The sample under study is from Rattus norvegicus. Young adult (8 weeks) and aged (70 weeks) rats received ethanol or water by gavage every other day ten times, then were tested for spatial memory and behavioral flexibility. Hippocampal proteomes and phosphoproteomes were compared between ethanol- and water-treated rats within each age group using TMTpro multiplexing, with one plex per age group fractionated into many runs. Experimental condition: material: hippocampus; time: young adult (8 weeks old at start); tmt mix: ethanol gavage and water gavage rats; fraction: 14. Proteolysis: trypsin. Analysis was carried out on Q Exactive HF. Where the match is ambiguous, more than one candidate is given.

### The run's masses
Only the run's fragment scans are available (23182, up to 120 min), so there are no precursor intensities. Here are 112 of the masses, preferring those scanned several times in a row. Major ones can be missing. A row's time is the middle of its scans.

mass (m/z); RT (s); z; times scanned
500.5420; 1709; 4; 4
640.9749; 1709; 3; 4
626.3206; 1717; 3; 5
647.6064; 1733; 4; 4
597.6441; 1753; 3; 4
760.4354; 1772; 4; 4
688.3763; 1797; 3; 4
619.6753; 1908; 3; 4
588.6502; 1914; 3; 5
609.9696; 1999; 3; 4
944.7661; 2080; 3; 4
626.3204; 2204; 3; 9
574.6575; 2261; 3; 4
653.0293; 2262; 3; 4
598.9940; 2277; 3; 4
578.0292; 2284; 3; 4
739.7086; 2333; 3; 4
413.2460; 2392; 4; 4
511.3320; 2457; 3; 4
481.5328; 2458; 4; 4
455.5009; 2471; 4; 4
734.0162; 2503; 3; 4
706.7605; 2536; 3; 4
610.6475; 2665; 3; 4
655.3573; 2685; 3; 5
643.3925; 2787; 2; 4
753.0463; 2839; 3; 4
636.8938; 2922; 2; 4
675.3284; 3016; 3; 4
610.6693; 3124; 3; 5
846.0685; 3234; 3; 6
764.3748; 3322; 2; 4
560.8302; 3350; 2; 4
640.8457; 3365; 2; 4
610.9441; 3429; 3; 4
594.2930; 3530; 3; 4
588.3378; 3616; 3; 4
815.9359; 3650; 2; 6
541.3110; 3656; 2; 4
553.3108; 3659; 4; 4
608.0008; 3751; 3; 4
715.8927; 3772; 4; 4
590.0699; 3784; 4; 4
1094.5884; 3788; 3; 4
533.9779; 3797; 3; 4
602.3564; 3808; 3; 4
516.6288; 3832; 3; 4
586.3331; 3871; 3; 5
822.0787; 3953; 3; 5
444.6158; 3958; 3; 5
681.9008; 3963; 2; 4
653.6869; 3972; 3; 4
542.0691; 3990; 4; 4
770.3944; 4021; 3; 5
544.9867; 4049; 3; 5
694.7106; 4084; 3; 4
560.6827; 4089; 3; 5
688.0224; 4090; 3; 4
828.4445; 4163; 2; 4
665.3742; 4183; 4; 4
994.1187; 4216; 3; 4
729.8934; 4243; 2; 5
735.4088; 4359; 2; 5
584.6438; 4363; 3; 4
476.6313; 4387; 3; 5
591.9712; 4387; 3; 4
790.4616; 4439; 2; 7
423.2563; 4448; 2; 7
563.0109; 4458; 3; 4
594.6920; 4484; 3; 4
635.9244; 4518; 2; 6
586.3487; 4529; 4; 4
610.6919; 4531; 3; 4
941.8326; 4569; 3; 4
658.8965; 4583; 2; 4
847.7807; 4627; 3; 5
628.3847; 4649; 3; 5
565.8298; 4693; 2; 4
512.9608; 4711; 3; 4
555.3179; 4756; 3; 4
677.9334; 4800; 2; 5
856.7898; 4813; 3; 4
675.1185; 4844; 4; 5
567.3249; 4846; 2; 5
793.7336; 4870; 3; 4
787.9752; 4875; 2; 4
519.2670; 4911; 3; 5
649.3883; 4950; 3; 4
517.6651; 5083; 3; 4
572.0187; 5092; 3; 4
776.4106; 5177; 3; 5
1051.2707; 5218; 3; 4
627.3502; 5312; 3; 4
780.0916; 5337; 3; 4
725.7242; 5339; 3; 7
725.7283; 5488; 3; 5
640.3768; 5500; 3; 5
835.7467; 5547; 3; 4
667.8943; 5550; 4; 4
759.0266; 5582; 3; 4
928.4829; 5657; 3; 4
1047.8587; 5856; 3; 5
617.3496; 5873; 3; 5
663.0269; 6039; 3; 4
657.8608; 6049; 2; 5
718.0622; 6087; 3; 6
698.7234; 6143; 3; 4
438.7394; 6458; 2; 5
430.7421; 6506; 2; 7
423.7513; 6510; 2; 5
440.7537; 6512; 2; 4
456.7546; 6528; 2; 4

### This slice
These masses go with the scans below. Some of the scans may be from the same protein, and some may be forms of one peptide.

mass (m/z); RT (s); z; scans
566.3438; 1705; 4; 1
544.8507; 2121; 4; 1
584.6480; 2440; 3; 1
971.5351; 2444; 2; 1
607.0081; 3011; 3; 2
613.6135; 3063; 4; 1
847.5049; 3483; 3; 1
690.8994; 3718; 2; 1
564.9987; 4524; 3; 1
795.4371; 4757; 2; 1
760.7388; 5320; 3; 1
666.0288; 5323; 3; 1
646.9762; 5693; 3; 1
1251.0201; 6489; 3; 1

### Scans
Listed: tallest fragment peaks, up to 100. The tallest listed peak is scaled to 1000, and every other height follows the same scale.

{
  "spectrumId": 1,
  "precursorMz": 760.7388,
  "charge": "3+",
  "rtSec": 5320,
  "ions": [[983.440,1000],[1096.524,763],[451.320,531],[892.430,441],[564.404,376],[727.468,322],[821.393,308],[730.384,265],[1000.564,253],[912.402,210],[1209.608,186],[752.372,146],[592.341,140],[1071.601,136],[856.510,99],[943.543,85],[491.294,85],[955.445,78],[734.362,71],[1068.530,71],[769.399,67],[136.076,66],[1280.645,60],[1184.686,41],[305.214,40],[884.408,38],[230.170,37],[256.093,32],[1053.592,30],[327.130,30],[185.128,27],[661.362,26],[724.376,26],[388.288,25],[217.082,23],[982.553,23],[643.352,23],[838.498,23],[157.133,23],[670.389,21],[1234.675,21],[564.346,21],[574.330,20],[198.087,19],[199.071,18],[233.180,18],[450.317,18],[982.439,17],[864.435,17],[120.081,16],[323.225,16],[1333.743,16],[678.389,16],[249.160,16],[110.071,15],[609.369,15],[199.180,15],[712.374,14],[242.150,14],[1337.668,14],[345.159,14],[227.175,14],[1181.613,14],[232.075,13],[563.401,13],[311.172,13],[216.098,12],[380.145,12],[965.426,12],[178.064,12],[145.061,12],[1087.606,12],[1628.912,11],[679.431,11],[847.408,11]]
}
Fragment assignments: b5 (983.44), b6 (1096.52), y1 (451.32), y2 (564.40), y3 (727.47), y6 (1000.56), b4 (912.40), b7 (1209.61), b3 (752.37), b2 (592.34), y7 (1071.60), y4 (856.51), y5 (943.54), b1 (491.29), a5 (955.45), b3-H2O (734.36), a6 (1068.53), immonium Y (136.08), b8 (1280.65), y8 (1184.69), tag ion (305.21), a4 (884.41), y7-H2O (1053.59), int. AL (185.13), a3 (724.38), int. SE (217.08), y6-H2O (982.55), y4-H2O (838.50), int. AL-CO (157.13), a2 (564.35), b2-H2O (574.33), int. AGS-H2O (198.09), int. SE-H2O (199.07), int. LL-CO (199.18), int. LAG (242.15), b9 (1337.67), int. C[Carbamidomethyl]AL (345.16), int. LL (227.18), a7 (1181.61), int. C[Carbamidomethyl]A (232.08), int. AGS (216.10), int. SEY (380.15), b5-H2O (965.43), int. GS (145.06)
Plausible peptides: {"[TMTpro]-WTC[Carbamidomethyl]C[Carbamidomethyl]ALLAGSEYLK[TMTpro]": "99%"}

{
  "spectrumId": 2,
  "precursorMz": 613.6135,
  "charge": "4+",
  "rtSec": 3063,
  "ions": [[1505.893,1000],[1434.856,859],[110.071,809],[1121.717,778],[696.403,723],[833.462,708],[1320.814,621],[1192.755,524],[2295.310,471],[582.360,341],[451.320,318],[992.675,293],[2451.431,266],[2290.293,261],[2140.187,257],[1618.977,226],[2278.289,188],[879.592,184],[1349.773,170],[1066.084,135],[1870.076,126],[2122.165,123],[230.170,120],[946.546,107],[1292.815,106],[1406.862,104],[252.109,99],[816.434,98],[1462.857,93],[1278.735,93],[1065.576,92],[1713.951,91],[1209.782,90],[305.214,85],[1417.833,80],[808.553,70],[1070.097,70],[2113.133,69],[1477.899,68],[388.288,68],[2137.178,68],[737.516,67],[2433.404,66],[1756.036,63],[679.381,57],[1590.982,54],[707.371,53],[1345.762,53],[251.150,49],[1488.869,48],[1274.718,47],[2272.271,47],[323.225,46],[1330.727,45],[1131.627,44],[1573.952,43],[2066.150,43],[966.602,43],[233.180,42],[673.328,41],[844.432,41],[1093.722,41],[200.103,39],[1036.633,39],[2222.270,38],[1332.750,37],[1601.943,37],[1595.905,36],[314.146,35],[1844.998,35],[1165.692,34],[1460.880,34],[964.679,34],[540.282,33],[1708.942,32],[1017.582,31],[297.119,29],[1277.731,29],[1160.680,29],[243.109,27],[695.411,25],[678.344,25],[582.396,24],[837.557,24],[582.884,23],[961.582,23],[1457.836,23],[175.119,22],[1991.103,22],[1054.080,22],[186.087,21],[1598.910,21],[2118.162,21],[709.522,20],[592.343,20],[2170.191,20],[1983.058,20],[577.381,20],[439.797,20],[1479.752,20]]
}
Fragment assignments: b9 (1505.89), b8 (1434.86), immonium H (110.07), b5 (1121.72), y3 (696.40), y4 (833.46), b7 (1320.81), b6 (1192.76), y2 (582.36), y1 (451.32), b4 (992.68), precursor (2451.43), b10 (1618.98), b3 (879.59), b12 (1870.08), y5 (946.55), a7 (1292.82), a8 (1406.86), int. HN (252.11), y4-NH3 (816.43), tag ion (305.21), b8-NH3 (1417.83), b2 (808.55), a9 (1477.90), b1 (737.52), b11 (1756.04), y3-NH3 (679.38), a10 (1590.98), int. LH (251.15), b9-NH3 (1488.87), y9 (1330.73), y7 (1131.63), a5 (1093.72), int. AQ (200.10), b10-NH3 (1601.94), int. AQN (314.15), a4 (964.68), y6 (1017.58), int. QN (243.11), int. NA (186.09), a1 (709.52)
Plausible peptides: {"[TMTpro]-K[TMTpro]AALEAQNALHNMK[TMTpro]": "99%"}

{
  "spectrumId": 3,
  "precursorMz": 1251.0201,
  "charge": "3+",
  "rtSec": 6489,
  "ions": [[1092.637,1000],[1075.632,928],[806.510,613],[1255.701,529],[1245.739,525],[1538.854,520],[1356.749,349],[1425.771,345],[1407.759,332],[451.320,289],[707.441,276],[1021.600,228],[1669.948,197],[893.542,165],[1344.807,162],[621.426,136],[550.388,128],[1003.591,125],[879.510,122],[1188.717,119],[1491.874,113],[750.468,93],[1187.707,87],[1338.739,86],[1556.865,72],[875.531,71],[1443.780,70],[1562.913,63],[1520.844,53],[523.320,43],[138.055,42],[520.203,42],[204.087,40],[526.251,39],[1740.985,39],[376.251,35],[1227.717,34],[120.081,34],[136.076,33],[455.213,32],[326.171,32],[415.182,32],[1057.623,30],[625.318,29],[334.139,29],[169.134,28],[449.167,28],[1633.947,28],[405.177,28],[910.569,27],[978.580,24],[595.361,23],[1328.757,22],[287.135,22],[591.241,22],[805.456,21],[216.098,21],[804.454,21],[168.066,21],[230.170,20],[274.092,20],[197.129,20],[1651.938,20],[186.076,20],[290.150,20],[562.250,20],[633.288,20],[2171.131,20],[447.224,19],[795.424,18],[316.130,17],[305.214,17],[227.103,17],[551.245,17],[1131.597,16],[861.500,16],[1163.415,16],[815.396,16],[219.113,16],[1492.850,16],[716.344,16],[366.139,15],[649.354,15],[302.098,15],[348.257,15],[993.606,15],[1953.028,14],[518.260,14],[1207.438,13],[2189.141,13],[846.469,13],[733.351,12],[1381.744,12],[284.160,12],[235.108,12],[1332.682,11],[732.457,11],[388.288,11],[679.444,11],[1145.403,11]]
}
Fragment assignments: b8 (1092.64), y7 (1075.63), b5 (806.51), b9 (1255.70), y9 (1245.74), b12-H2O (1538.85), b10 (1356.75), b11-H2O (1425.77), y1 (451.32), b4 (707.44), b7 (1021.60), b13 (1669.95), b6 (893.54), y10 (1344.81), y3 (621.43), y2 (550.39), b7-H2O (1003.59), y5 (879.51), y8 (1188.72), y11 (1491.87), y4 (750.47), b10-H2O (1338.74), b12 (1556.87), b6-H2O (875.53), b11 (1443.78), y12 (1562.91), b2 (523.32), int. PVEEA (526.25), b14 (1740.99), b1 (376.25), y9-H2O (1227.72), immonium F (120.08), immonium Y (136.08), int. PVEE (455.21), int. PVE (326.17), int. IADD (415.18), y7-H2O (1057.62), int. PVEEAV (625.32), int. DFA (334.14), int. PV-CO (169.13), int. ADDF (449.17), y13 (1633.95), int. DFAA (405.18), y6 (978.58), a10 (1328.76), int. SQA (287.14), int. SQ (216.10), int. PV (197.13), b13-H2O (1651.94), int. FAA (290.15), b18-H2O (2171.13), tag ion (305.21), y5-H2O (861.50), int. FA (219.11), int. ADD (302.10), a1 (348.26), a7 (993.61), b16-H2O (1953.03), b18 (2189.14), int. AY (235.11), y4-H2O (732.46), a4 (679.44)
Plausible peptides: {"[TMTpro]-AFALVSQAYTSIIADDFAAFVGLPVEEAVK[TMTpro]": "99%"}

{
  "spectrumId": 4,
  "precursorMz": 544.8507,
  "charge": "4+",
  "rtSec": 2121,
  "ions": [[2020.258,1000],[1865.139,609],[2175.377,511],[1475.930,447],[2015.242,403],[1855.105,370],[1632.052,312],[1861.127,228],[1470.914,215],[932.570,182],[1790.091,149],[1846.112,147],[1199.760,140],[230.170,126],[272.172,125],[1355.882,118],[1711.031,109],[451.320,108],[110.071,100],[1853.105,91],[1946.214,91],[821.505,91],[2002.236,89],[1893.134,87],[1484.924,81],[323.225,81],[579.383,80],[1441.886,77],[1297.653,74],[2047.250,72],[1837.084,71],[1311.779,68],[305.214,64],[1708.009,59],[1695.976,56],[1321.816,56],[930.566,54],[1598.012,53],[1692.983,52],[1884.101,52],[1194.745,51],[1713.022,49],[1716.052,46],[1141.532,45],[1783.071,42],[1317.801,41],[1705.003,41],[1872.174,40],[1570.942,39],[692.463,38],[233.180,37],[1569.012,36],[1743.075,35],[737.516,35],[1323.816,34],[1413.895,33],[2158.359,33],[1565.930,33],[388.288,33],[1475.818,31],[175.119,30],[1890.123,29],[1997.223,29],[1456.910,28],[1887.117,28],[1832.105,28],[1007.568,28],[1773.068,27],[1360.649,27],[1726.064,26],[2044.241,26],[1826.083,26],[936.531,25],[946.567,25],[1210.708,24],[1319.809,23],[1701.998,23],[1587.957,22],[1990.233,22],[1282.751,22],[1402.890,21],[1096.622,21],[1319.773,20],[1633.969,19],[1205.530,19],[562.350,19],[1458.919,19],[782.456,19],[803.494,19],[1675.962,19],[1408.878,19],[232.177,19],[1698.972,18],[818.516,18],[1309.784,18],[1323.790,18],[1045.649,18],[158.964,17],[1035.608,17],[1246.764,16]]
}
Fragment assignments: b4 (1355.88), y1 (451.32), y4 (821.51), b5 (1484.92), y2 (579.38), tag ion (305.21), b6 (1598.01), y3 (692.46), b1 (737.52), y6 (1007.57), b7 (1726.06), y5 (936.53), y2-NH3 (562.35), y4-H2O (803.49)
Plausible peptides: {"[TMTpro]-K[TMTpro]K[TMTpro]ADELQK[TMTpro]": "90%"}

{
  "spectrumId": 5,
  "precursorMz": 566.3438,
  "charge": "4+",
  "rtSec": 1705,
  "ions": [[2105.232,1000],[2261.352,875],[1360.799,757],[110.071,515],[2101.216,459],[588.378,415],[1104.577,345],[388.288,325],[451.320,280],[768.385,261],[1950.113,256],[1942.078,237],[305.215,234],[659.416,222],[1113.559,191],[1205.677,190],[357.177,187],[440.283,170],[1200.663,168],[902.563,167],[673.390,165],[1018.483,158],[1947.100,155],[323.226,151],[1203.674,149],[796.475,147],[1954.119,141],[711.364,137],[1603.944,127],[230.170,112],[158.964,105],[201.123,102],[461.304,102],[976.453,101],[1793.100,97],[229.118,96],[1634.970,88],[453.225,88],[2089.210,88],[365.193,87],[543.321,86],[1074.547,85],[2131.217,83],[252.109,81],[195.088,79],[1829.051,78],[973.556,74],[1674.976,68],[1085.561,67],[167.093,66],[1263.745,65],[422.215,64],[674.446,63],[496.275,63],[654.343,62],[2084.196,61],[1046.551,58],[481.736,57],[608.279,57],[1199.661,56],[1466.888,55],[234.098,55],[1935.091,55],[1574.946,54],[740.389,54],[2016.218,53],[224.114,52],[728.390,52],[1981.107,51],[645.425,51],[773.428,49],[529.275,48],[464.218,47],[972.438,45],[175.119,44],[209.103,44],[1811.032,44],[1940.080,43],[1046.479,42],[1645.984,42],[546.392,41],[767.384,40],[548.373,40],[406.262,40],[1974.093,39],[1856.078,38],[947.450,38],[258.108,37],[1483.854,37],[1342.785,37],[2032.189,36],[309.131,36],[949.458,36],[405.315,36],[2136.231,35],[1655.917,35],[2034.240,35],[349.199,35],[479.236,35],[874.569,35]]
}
Fragment assignments: immonium H (110.07), y2 (588.38), y1 (451.32), tag ion (305.22), y3 (659.42), y4 (796.48), b8 (1603.94), b9 (1674.98), b7 (1466.89)
Plausible peptides: {"[TMTpro]-VEQLK[TMTpro]PYHAHK[TMTpro]": "35%"}

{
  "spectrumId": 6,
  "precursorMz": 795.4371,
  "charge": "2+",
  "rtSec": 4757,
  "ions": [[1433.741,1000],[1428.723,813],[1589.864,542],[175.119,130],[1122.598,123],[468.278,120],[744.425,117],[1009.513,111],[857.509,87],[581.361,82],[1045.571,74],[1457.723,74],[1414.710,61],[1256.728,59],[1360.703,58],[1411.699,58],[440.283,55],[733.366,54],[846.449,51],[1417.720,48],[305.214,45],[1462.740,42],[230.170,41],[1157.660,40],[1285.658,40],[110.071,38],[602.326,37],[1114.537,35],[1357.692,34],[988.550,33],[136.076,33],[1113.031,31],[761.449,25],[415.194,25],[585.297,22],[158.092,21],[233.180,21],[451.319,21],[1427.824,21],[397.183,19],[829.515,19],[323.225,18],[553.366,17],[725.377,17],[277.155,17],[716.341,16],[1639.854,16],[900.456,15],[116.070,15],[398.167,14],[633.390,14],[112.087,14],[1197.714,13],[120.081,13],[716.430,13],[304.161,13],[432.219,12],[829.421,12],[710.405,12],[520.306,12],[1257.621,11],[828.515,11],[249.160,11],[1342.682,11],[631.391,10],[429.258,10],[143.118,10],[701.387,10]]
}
Fragment assignments: precursor (1589.86), y1 (175.12), y9 (1122.60), b1 (468.28), b3 (744.43), y8 (1009.51), b4 (857.51), b2 (581.36), b6 (1045.57), a1 (440.28), y6 (733.37), y7 (846.45), tag ion (305.21), y5 (602.33), b5 (988.55), immonium Y (136.08), y3-NH3 (415.19), y5-NH3 (585.30), y1-NH3 (158.09), a4 (829.52), a2 (553.37), y6-NH3 (716.34), immonium R-NH3 (112.09), a3 (716.43), y2 (304.16), y3 (432.22), y7-NH3 (829.42)
Plausible peptides: {"[TMTpro]-YIYIMGIQER": "99%"}

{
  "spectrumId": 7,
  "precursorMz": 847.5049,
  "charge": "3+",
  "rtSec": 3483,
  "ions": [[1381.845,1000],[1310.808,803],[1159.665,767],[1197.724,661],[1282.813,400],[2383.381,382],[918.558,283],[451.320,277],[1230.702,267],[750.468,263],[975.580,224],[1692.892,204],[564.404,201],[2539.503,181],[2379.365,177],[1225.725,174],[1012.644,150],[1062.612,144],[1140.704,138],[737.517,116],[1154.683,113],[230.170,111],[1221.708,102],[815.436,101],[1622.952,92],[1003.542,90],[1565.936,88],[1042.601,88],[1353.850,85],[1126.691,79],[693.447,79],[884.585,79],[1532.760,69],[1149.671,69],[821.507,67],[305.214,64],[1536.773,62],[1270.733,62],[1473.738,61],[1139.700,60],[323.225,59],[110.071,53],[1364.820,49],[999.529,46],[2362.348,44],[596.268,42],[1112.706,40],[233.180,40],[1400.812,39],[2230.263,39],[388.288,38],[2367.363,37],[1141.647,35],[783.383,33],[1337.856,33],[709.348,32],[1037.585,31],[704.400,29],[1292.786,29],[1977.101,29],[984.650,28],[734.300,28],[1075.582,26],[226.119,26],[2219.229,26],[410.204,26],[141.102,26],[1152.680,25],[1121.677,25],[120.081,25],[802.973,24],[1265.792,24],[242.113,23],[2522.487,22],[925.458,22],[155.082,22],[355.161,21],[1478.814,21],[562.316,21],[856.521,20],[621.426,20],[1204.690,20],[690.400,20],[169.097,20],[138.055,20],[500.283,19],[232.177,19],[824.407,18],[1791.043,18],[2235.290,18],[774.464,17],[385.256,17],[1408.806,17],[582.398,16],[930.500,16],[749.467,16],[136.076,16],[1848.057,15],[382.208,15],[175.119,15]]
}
Fragment assignments: b7 (1381.85), b6 (1310.81), y9 (1159.67), b5 (1197.72), a6 (1282.81), y6 (918.56), y1 (451.32), y10 (1230.70), y4 (750.47), y7 (975.58), y2 (564.40), b3 (1012.64), y8 (1062.61), b4 (1140.70), b1 (737.52), b10 (1622.95), b9 (1565.94), a7 (1353.85), y3 (693.45), b2 (884.59), y5 (821.51), tag ion (305.21), b7-NH3 (1364.82), a4 (1112.71), y12 (1400.81), y9-H2O (1141.65), b14 (1977.10), a3 (984.65), int. GPA (226.12), int. PSGPA (410.20), int. AP-CO (141.10), immonium F (120.08), b10-H2O++ (802.97), int. PSG (242.11), int. GP (155.08), int. PAGE (355.16), int. AP (169.10), b12 (1791.04), b9-H2O++ (774.46), b13 (1848.06)
Plausible peptides: {"[TMTpro]-K[TMTpro]FQQGIAPSGPAGELK[TMTpro]": "99%"}

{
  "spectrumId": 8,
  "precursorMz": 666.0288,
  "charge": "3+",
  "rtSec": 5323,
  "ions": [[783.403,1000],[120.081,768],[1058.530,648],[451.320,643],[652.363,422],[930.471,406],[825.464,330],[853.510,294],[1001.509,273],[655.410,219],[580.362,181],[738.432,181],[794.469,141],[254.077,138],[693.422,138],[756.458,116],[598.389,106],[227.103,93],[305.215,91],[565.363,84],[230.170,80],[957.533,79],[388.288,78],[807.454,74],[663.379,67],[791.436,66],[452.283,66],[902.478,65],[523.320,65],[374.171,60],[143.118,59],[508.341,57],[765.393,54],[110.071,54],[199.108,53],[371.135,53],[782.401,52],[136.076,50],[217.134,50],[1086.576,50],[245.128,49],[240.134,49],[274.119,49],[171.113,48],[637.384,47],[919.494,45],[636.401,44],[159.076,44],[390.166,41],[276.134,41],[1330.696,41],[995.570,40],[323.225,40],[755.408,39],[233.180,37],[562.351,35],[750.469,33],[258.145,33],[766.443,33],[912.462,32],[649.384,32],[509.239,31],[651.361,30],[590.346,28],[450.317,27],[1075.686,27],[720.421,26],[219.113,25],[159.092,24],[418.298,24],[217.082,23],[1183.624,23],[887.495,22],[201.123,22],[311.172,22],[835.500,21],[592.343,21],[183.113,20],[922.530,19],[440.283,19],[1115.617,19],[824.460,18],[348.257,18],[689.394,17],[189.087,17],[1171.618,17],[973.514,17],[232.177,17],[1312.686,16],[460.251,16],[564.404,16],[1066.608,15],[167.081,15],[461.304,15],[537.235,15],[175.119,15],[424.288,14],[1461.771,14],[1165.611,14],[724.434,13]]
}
Fragment assignments: b4 (783.40), immonium F (120.08), b7 (1058.53), y1 (451.32), b3 (652.36), b5 (930.47), y5 (825.46), b6 (1001.51), y2 (580.36), y4 (738.43), tag ion (305.22), y5-H2O (807.45), b1 (452.28), a5 (902.48), b2 (523.32), int. GI-CO (143.12), b4-H2O (765.39), int. GIS-H2O (240.13), int. GI (171.11), int. SA (159.08), int. FAG (276.13), y7 (995.57), a4 (755.41), y2-H2O (562.35), int. GIS (258.15), b5-H2O (912.46), y3-H2O (649.38), y4-H2O (720.42), int. FA (219.11), int. SE (217.08), int. IS (201.12), int. IS-H2O (183.11), int. SE-CO (189.09), b8 (1171.62), a6 (973.51), y8 (1066.61), a1 (424.29)
Plausible peptides: {"[TMTpro]-FAEMFAGISASEK[TMTpro]": "99%"}

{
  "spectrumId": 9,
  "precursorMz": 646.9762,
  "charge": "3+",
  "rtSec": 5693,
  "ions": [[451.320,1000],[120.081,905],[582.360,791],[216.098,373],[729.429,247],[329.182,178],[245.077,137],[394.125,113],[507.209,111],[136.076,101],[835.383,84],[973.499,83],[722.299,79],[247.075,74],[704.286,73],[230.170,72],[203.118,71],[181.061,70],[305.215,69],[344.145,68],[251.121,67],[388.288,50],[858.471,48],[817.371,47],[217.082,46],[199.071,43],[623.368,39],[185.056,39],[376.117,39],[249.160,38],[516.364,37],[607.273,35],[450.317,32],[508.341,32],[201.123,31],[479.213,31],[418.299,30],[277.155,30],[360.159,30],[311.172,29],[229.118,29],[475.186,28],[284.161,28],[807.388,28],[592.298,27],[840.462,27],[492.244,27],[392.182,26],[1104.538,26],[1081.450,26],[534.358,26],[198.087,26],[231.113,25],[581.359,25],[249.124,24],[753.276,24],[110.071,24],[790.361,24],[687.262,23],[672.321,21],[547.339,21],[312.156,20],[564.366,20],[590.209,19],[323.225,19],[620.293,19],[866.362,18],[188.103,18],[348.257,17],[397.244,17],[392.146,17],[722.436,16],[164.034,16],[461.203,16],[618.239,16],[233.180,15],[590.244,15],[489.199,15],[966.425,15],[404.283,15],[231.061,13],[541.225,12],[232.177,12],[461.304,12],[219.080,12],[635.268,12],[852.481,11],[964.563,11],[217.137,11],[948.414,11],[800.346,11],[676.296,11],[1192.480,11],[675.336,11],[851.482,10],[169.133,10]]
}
Fragment assignments: y1 (451.32), immonium F (120.08), y2 (582.36), b2 (216.10), y3 (729.43), b3 (329.18), int. DE (245.08), int. YDD (394.13), int. LYDD (507.21), immonium Y (136.08), b7 (835.38), y5 (973.50), b6 (722.30), int. MD (247.08), b6-H2O (704.29), tag ion (305.22), int. DDL (344.15), y4 (858.47), b7-H2O (817.37), int. DE-CO (217.08), b2-NH3 (199.07), int. MDE (376.12), int. LY-CO (249.16), b5 (607.27), int. DL-CO (201.12), int. LY (277.16), int. DLM (360.16), b3-H2O (311.17), int. DL (229.12), int. DDLM (475.19), a7 (807.39), y4-H2O (840.46), b4 (492.24), int. LYD (392.18), y6 (1104.54), b9 (1081.45), b2-H2O (198.09), b3-NH3 (312.16), a2 (188.10), int. DEF (392.15), b5-NH3 (590.24), int. LMDE (489.20), b8 (966.43), int. DD (231.06), int. MD-CO (219.08), b8-H2O (948.41), b10-H2O (1192.48)
Plausible peptides: {"SQLYDDLMDEFMK[TMTpro]": "99%"}

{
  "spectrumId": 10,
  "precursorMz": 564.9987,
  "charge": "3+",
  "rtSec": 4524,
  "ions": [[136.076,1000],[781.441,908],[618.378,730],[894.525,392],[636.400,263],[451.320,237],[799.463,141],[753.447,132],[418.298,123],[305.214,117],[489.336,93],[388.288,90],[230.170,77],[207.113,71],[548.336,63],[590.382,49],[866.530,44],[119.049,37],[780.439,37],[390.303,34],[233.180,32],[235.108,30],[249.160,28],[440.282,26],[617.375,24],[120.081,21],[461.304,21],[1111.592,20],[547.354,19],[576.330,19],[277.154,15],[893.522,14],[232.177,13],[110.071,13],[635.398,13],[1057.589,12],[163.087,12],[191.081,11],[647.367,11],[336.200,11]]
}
Fragment assignments: immonium Y (136.08), b4 (781.44), b3 (618.38), b5 (894.53), y3 (636.40), y1 (451.32), y4 (799.46), a4 (753.45), b1 (418.30), tag ion (305.21), b2 (489.34), int. YA-CO (207.11), y2-NH3 (548.34), a3 (590.38), a5 (866.53), a1 (390.30), int. YA (235.11), int. YL-CO (249.16), y2-H2O (547.35), int. YL (277.15), b6 (1057.59)
Plausible peptides: {"[TMTpro]-IAEYLYANK[TMTpro]": "99%"}

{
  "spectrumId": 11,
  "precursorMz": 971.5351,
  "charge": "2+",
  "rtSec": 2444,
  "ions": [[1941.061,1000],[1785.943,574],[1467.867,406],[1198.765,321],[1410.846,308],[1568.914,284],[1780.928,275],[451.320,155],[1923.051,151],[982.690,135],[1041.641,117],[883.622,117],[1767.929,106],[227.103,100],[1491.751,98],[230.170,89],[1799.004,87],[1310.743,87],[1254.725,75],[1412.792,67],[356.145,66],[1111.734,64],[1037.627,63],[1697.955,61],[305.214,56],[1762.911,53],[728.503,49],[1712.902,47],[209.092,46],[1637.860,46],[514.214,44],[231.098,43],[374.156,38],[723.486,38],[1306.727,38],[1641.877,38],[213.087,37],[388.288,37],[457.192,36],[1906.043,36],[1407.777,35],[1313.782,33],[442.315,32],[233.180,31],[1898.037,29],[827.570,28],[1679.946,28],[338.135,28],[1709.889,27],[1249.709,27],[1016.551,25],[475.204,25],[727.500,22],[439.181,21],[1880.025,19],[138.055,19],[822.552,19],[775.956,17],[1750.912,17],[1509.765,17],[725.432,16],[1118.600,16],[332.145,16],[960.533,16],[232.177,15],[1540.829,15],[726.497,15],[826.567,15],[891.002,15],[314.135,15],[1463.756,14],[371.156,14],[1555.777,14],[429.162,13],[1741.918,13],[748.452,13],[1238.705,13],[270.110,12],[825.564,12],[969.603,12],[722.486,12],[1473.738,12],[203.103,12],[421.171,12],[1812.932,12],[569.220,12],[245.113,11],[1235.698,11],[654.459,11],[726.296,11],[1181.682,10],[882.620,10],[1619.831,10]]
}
Fragment assignments: y8 (1467.87), y5 (1198.77), y7 (1410.85), y9 (1568.91), y1 (451.32), y3 (982.69), y2 (883.62), b2-H2O (227.10), b11 (1491.75), y11 (1799.00), b3-H2O (356.15), y4 (1111.73), y10 (1697.96), tag ion (305.21), b5-H2O (514.21), b3 (374.16), b4-H2O (457.19), y6 (1313.78), y10-H2O (1679.95), b4 (475.20), y9-H2O++ (775.96), y8-H2O++ (725.43), int. TET (332.15), int. PDSEVK[TMTpro] (960.53), y11-H2O++ (891.00), int. TET-H2O (314.14), a11 (1463.76), int. TGPD (371.16), int. PDSE (429.16), int. SEVK[TMTpro] (748.45), int. GPD (270.11), b11-H2O (1473.74), b2 (245.11), b7-H2O (726.30)
Plausible peptides: {"[Acetyl]-TTETGPDSEVK[TMTpro]K[TMTpro]": "99%"}

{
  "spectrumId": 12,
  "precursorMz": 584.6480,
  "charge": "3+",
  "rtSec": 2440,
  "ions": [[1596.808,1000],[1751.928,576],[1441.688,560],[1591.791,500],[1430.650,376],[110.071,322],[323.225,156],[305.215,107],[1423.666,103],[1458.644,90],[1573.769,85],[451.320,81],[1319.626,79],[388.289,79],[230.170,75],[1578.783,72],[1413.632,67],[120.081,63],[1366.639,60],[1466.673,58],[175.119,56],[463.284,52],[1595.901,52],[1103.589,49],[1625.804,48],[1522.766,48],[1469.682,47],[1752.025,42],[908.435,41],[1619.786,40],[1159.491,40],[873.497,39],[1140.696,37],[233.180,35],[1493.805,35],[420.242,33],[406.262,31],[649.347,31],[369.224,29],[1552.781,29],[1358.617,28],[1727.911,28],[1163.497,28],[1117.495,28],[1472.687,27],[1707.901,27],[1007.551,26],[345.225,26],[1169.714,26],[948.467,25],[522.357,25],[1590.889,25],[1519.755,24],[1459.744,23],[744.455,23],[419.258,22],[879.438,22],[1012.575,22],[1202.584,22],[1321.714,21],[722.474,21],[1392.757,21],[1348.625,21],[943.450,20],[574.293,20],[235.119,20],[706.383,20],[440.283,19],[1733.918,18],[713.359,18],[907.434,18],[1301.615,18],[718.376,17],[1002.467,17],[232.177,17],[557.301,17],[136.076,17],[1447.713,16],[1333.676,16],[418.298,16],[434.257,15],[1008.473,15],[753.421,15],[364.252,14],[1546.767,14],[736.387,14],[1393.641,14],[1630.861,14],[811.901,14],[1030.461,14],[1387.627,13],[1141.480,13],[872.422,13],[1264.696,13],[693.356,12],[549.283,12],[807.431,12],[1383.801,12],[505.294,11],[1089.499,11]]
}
Fragment assignments: precursor (1751.93), tag ion (305.22), y1 (451.32), y7 (1103.59), y5 (873.50), b3 (649.35), b7 (1117.50), y2 (522.36), b1 (419.26), b5 (879.44), y4 (722.47), b9 (1301.62), a6 (1002.47), y9 (1333.68), b6 (1030.46), a7 (1089.50)
Plausible peptides: {"[TMTpro]-NTETEESLAK[TMTpro] + a sodium ion in place of a proton (+21.982 Da) (site open)": "40%"}

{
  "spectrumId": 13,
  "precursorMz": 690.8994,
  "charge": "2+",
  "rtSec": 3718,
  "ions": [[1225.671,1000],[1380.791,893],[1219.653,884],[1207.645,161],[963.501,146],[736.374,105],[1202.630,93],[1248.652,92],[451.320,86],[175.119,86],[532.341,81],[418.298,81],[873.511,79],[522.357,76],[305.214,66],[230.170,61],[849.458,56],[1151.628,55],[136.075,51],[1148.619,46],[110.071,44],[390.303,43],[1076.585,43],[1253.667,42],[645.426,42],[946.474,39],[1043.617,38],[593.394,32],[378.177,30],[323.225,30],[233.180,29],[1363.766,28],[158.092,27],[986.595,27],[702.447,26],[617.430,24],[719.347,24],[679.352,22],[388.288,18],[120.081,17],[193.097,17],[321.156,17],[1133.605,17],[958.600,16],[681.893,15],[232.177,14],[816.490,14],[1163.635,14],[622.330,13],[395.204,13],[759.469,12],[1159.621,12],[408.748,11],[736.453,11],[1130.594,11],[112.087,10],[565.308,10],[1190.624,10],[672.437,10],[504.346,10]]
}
Fragment assignments: precursor (1380.79), y10 (963.50), y8 (736.37), y1 (175.12), b2 (532.34), b1 (418.30), b7 (873.51), tag ion (305.21), y9 (849.46), immonium Y (136.08), a1 (390.30), b3 (645.43), y10-NH3 (946.47), b9 (1043.62), y3-NH3 (378.18), y1-NH3 (158.09), b8 (986.60), b4 (702.45), a3 (617.43), y8-NH3 (719.35), y7 (679.35), y2-NH3 (321.16), a8 (958.60), precursor-H2O++ (681.89), b6 (816.49), y6 (622.33), y3 (395.20), b5 (759.47), immonium R-NH3 (112.09), y5 (565.31), a2 (504.35)
Plausible peptides: {"[TMTpro]-LNIGGGGLGYR": "99%"}

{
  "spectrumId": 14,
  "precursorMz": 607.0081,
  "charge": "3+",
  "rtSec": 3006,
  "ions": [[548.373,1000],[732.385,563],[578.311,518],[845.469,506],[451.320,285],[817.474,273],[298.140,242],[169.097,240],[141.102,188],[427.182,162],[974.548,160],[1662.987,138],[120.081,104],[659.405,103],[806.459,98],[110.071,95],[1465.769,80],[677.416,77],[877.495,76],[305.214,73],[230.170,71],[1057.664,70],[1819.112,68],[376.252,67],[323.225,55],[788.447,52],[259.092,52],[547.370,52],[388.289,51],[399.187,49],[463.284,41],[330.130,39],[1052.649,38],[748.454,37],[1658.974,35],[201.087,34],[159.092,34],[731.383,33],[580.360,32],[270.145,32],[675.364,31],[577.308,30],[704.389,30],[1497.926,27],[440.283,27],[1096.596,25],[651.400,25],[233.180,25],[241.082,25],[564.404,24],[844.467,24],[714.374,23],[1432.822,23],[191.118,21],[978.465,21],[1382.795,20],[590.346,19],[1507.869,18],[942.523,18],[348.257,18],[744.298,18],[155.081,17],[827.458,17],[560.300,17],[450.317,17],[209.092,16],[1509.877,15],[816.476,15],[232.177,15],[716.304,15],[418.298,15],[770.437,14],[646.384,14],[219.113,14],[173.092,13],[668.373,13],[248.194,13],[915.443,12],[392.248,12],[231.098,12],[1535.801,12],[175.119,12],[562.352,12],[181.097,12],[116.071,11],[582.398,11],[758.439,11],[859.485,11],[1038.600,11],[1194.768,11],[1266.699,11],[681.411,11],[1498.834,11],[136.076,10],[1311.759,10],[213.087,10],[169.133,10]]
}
Fragment assignments: y2 (548.37), b5 (732.39), b3 (578.31), b6 (845.47), y1 (451.32), a6 (817.47), int. PAE (298.14), int. PA (169.10), int. PA-CO (141.10), int. PAEE (427.18), y6 (974.55), y3-H2O (659.41), y4 (806.46), y3 (677.42), y5 (877.50), tag ion (305.21), b1 (376.25), y4-H2O (788.45), int. EE (259.09), b2 (463.28), int. AEE (330.13), int. AE (201.09), b4 (675.36), a5 (704.39), int. EE-H2O (241.08), b5-H2O (714.37), b7 (942.52), a1 (348.26), int. PG (155.08), b6-H2O (827.46), b3-H2O (560.30), int. AE-CO (173.09), int. EE-CO (231.10), y5-H2O (859.49), int. DP (213.09)
Plausible peptides: {"[TMTpro]-ASDPGLPAEEPK[TMTpro]": "99%"}

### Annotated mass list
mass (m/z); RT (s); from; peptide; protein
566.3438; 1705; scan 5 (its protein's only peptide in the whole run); [TMTpro]-VEQLK[TMTpro]PYHAHK[TMTpro] (only a guess); Glyr1, if the peptide is right (rests on one peptide)
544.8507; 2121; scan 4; [TMTpro]-K[TMTpro]K[TMTpro]ADELQK[TMTpro]; Nucb2
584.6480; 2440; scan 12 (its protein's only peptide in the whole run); [TMTpro]-NTETEESLAK[TMTpro], carrying a sodium ion in place of a proton (+21.982 Da) at an undetermined site (only a guess); Guk1, if the peptide is right (rests on one peptide)
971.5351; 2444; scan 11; [Acetyl]-TTETGPDSEVK[TMTpro]K[TMTpro]; Epb41l1
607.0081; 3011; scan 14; [TMTpro]-ASDPGLPAEEPK[TMTpro]; Cad
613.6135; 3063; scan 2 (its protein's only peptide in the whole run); [TMTpro]-K[TMTpro]AALEAQNALHNMK[TMTpro]; Celf1 (rests on one peptide)
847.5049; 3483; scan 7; [TMTpro]-K[TMTpro]FQQGIAPSGPAGELK[TMTpro]; Nucb2
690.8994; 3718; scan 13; [TMTpro]-LNIGGGGLGYR; Ddx42
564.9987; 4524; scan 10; [TMTpro]-IAEYLYANK[TMTpro]; Me2
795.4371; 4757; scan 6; [TMTpro]-YIYIMGIQER; Me2
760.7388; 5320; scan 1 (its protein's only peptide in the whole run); [TMTpro]-WTC[Carbamidomethyl]C[Carbamidomethyl]ALLAGSEYLK[TMTpro]; Eif3d (rests on one peptide)
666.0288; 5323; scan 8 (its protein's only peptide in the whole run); [TMTpro]-FAEMFAGISASEK[TMTpro]; Arnt2 (rests on one peptide)
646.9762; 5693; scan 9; SQLYDDLMDEFMK[TMTpro]; Me2
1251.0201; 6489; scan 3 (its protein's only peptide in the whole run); [TMTpro]-AFALVSQAYTSIIADDFAAFVGLPVEEAVK[TMTpro]; Cops8 (rests on one peptide)

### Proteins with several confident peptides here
- Scans 4 and 7: 2 peptides of Nucleobindin-2 (Nucb2, Q9JI85). These scans cover residues 363-370 and 400-415 of its 420 residues.
- Scans 6, 9 and 10: 3 peptides of Malic enzyme (Me2, A0A0G2K502). These scans cover residues 96-105, 242-254 and 544-552 of its 598 residues.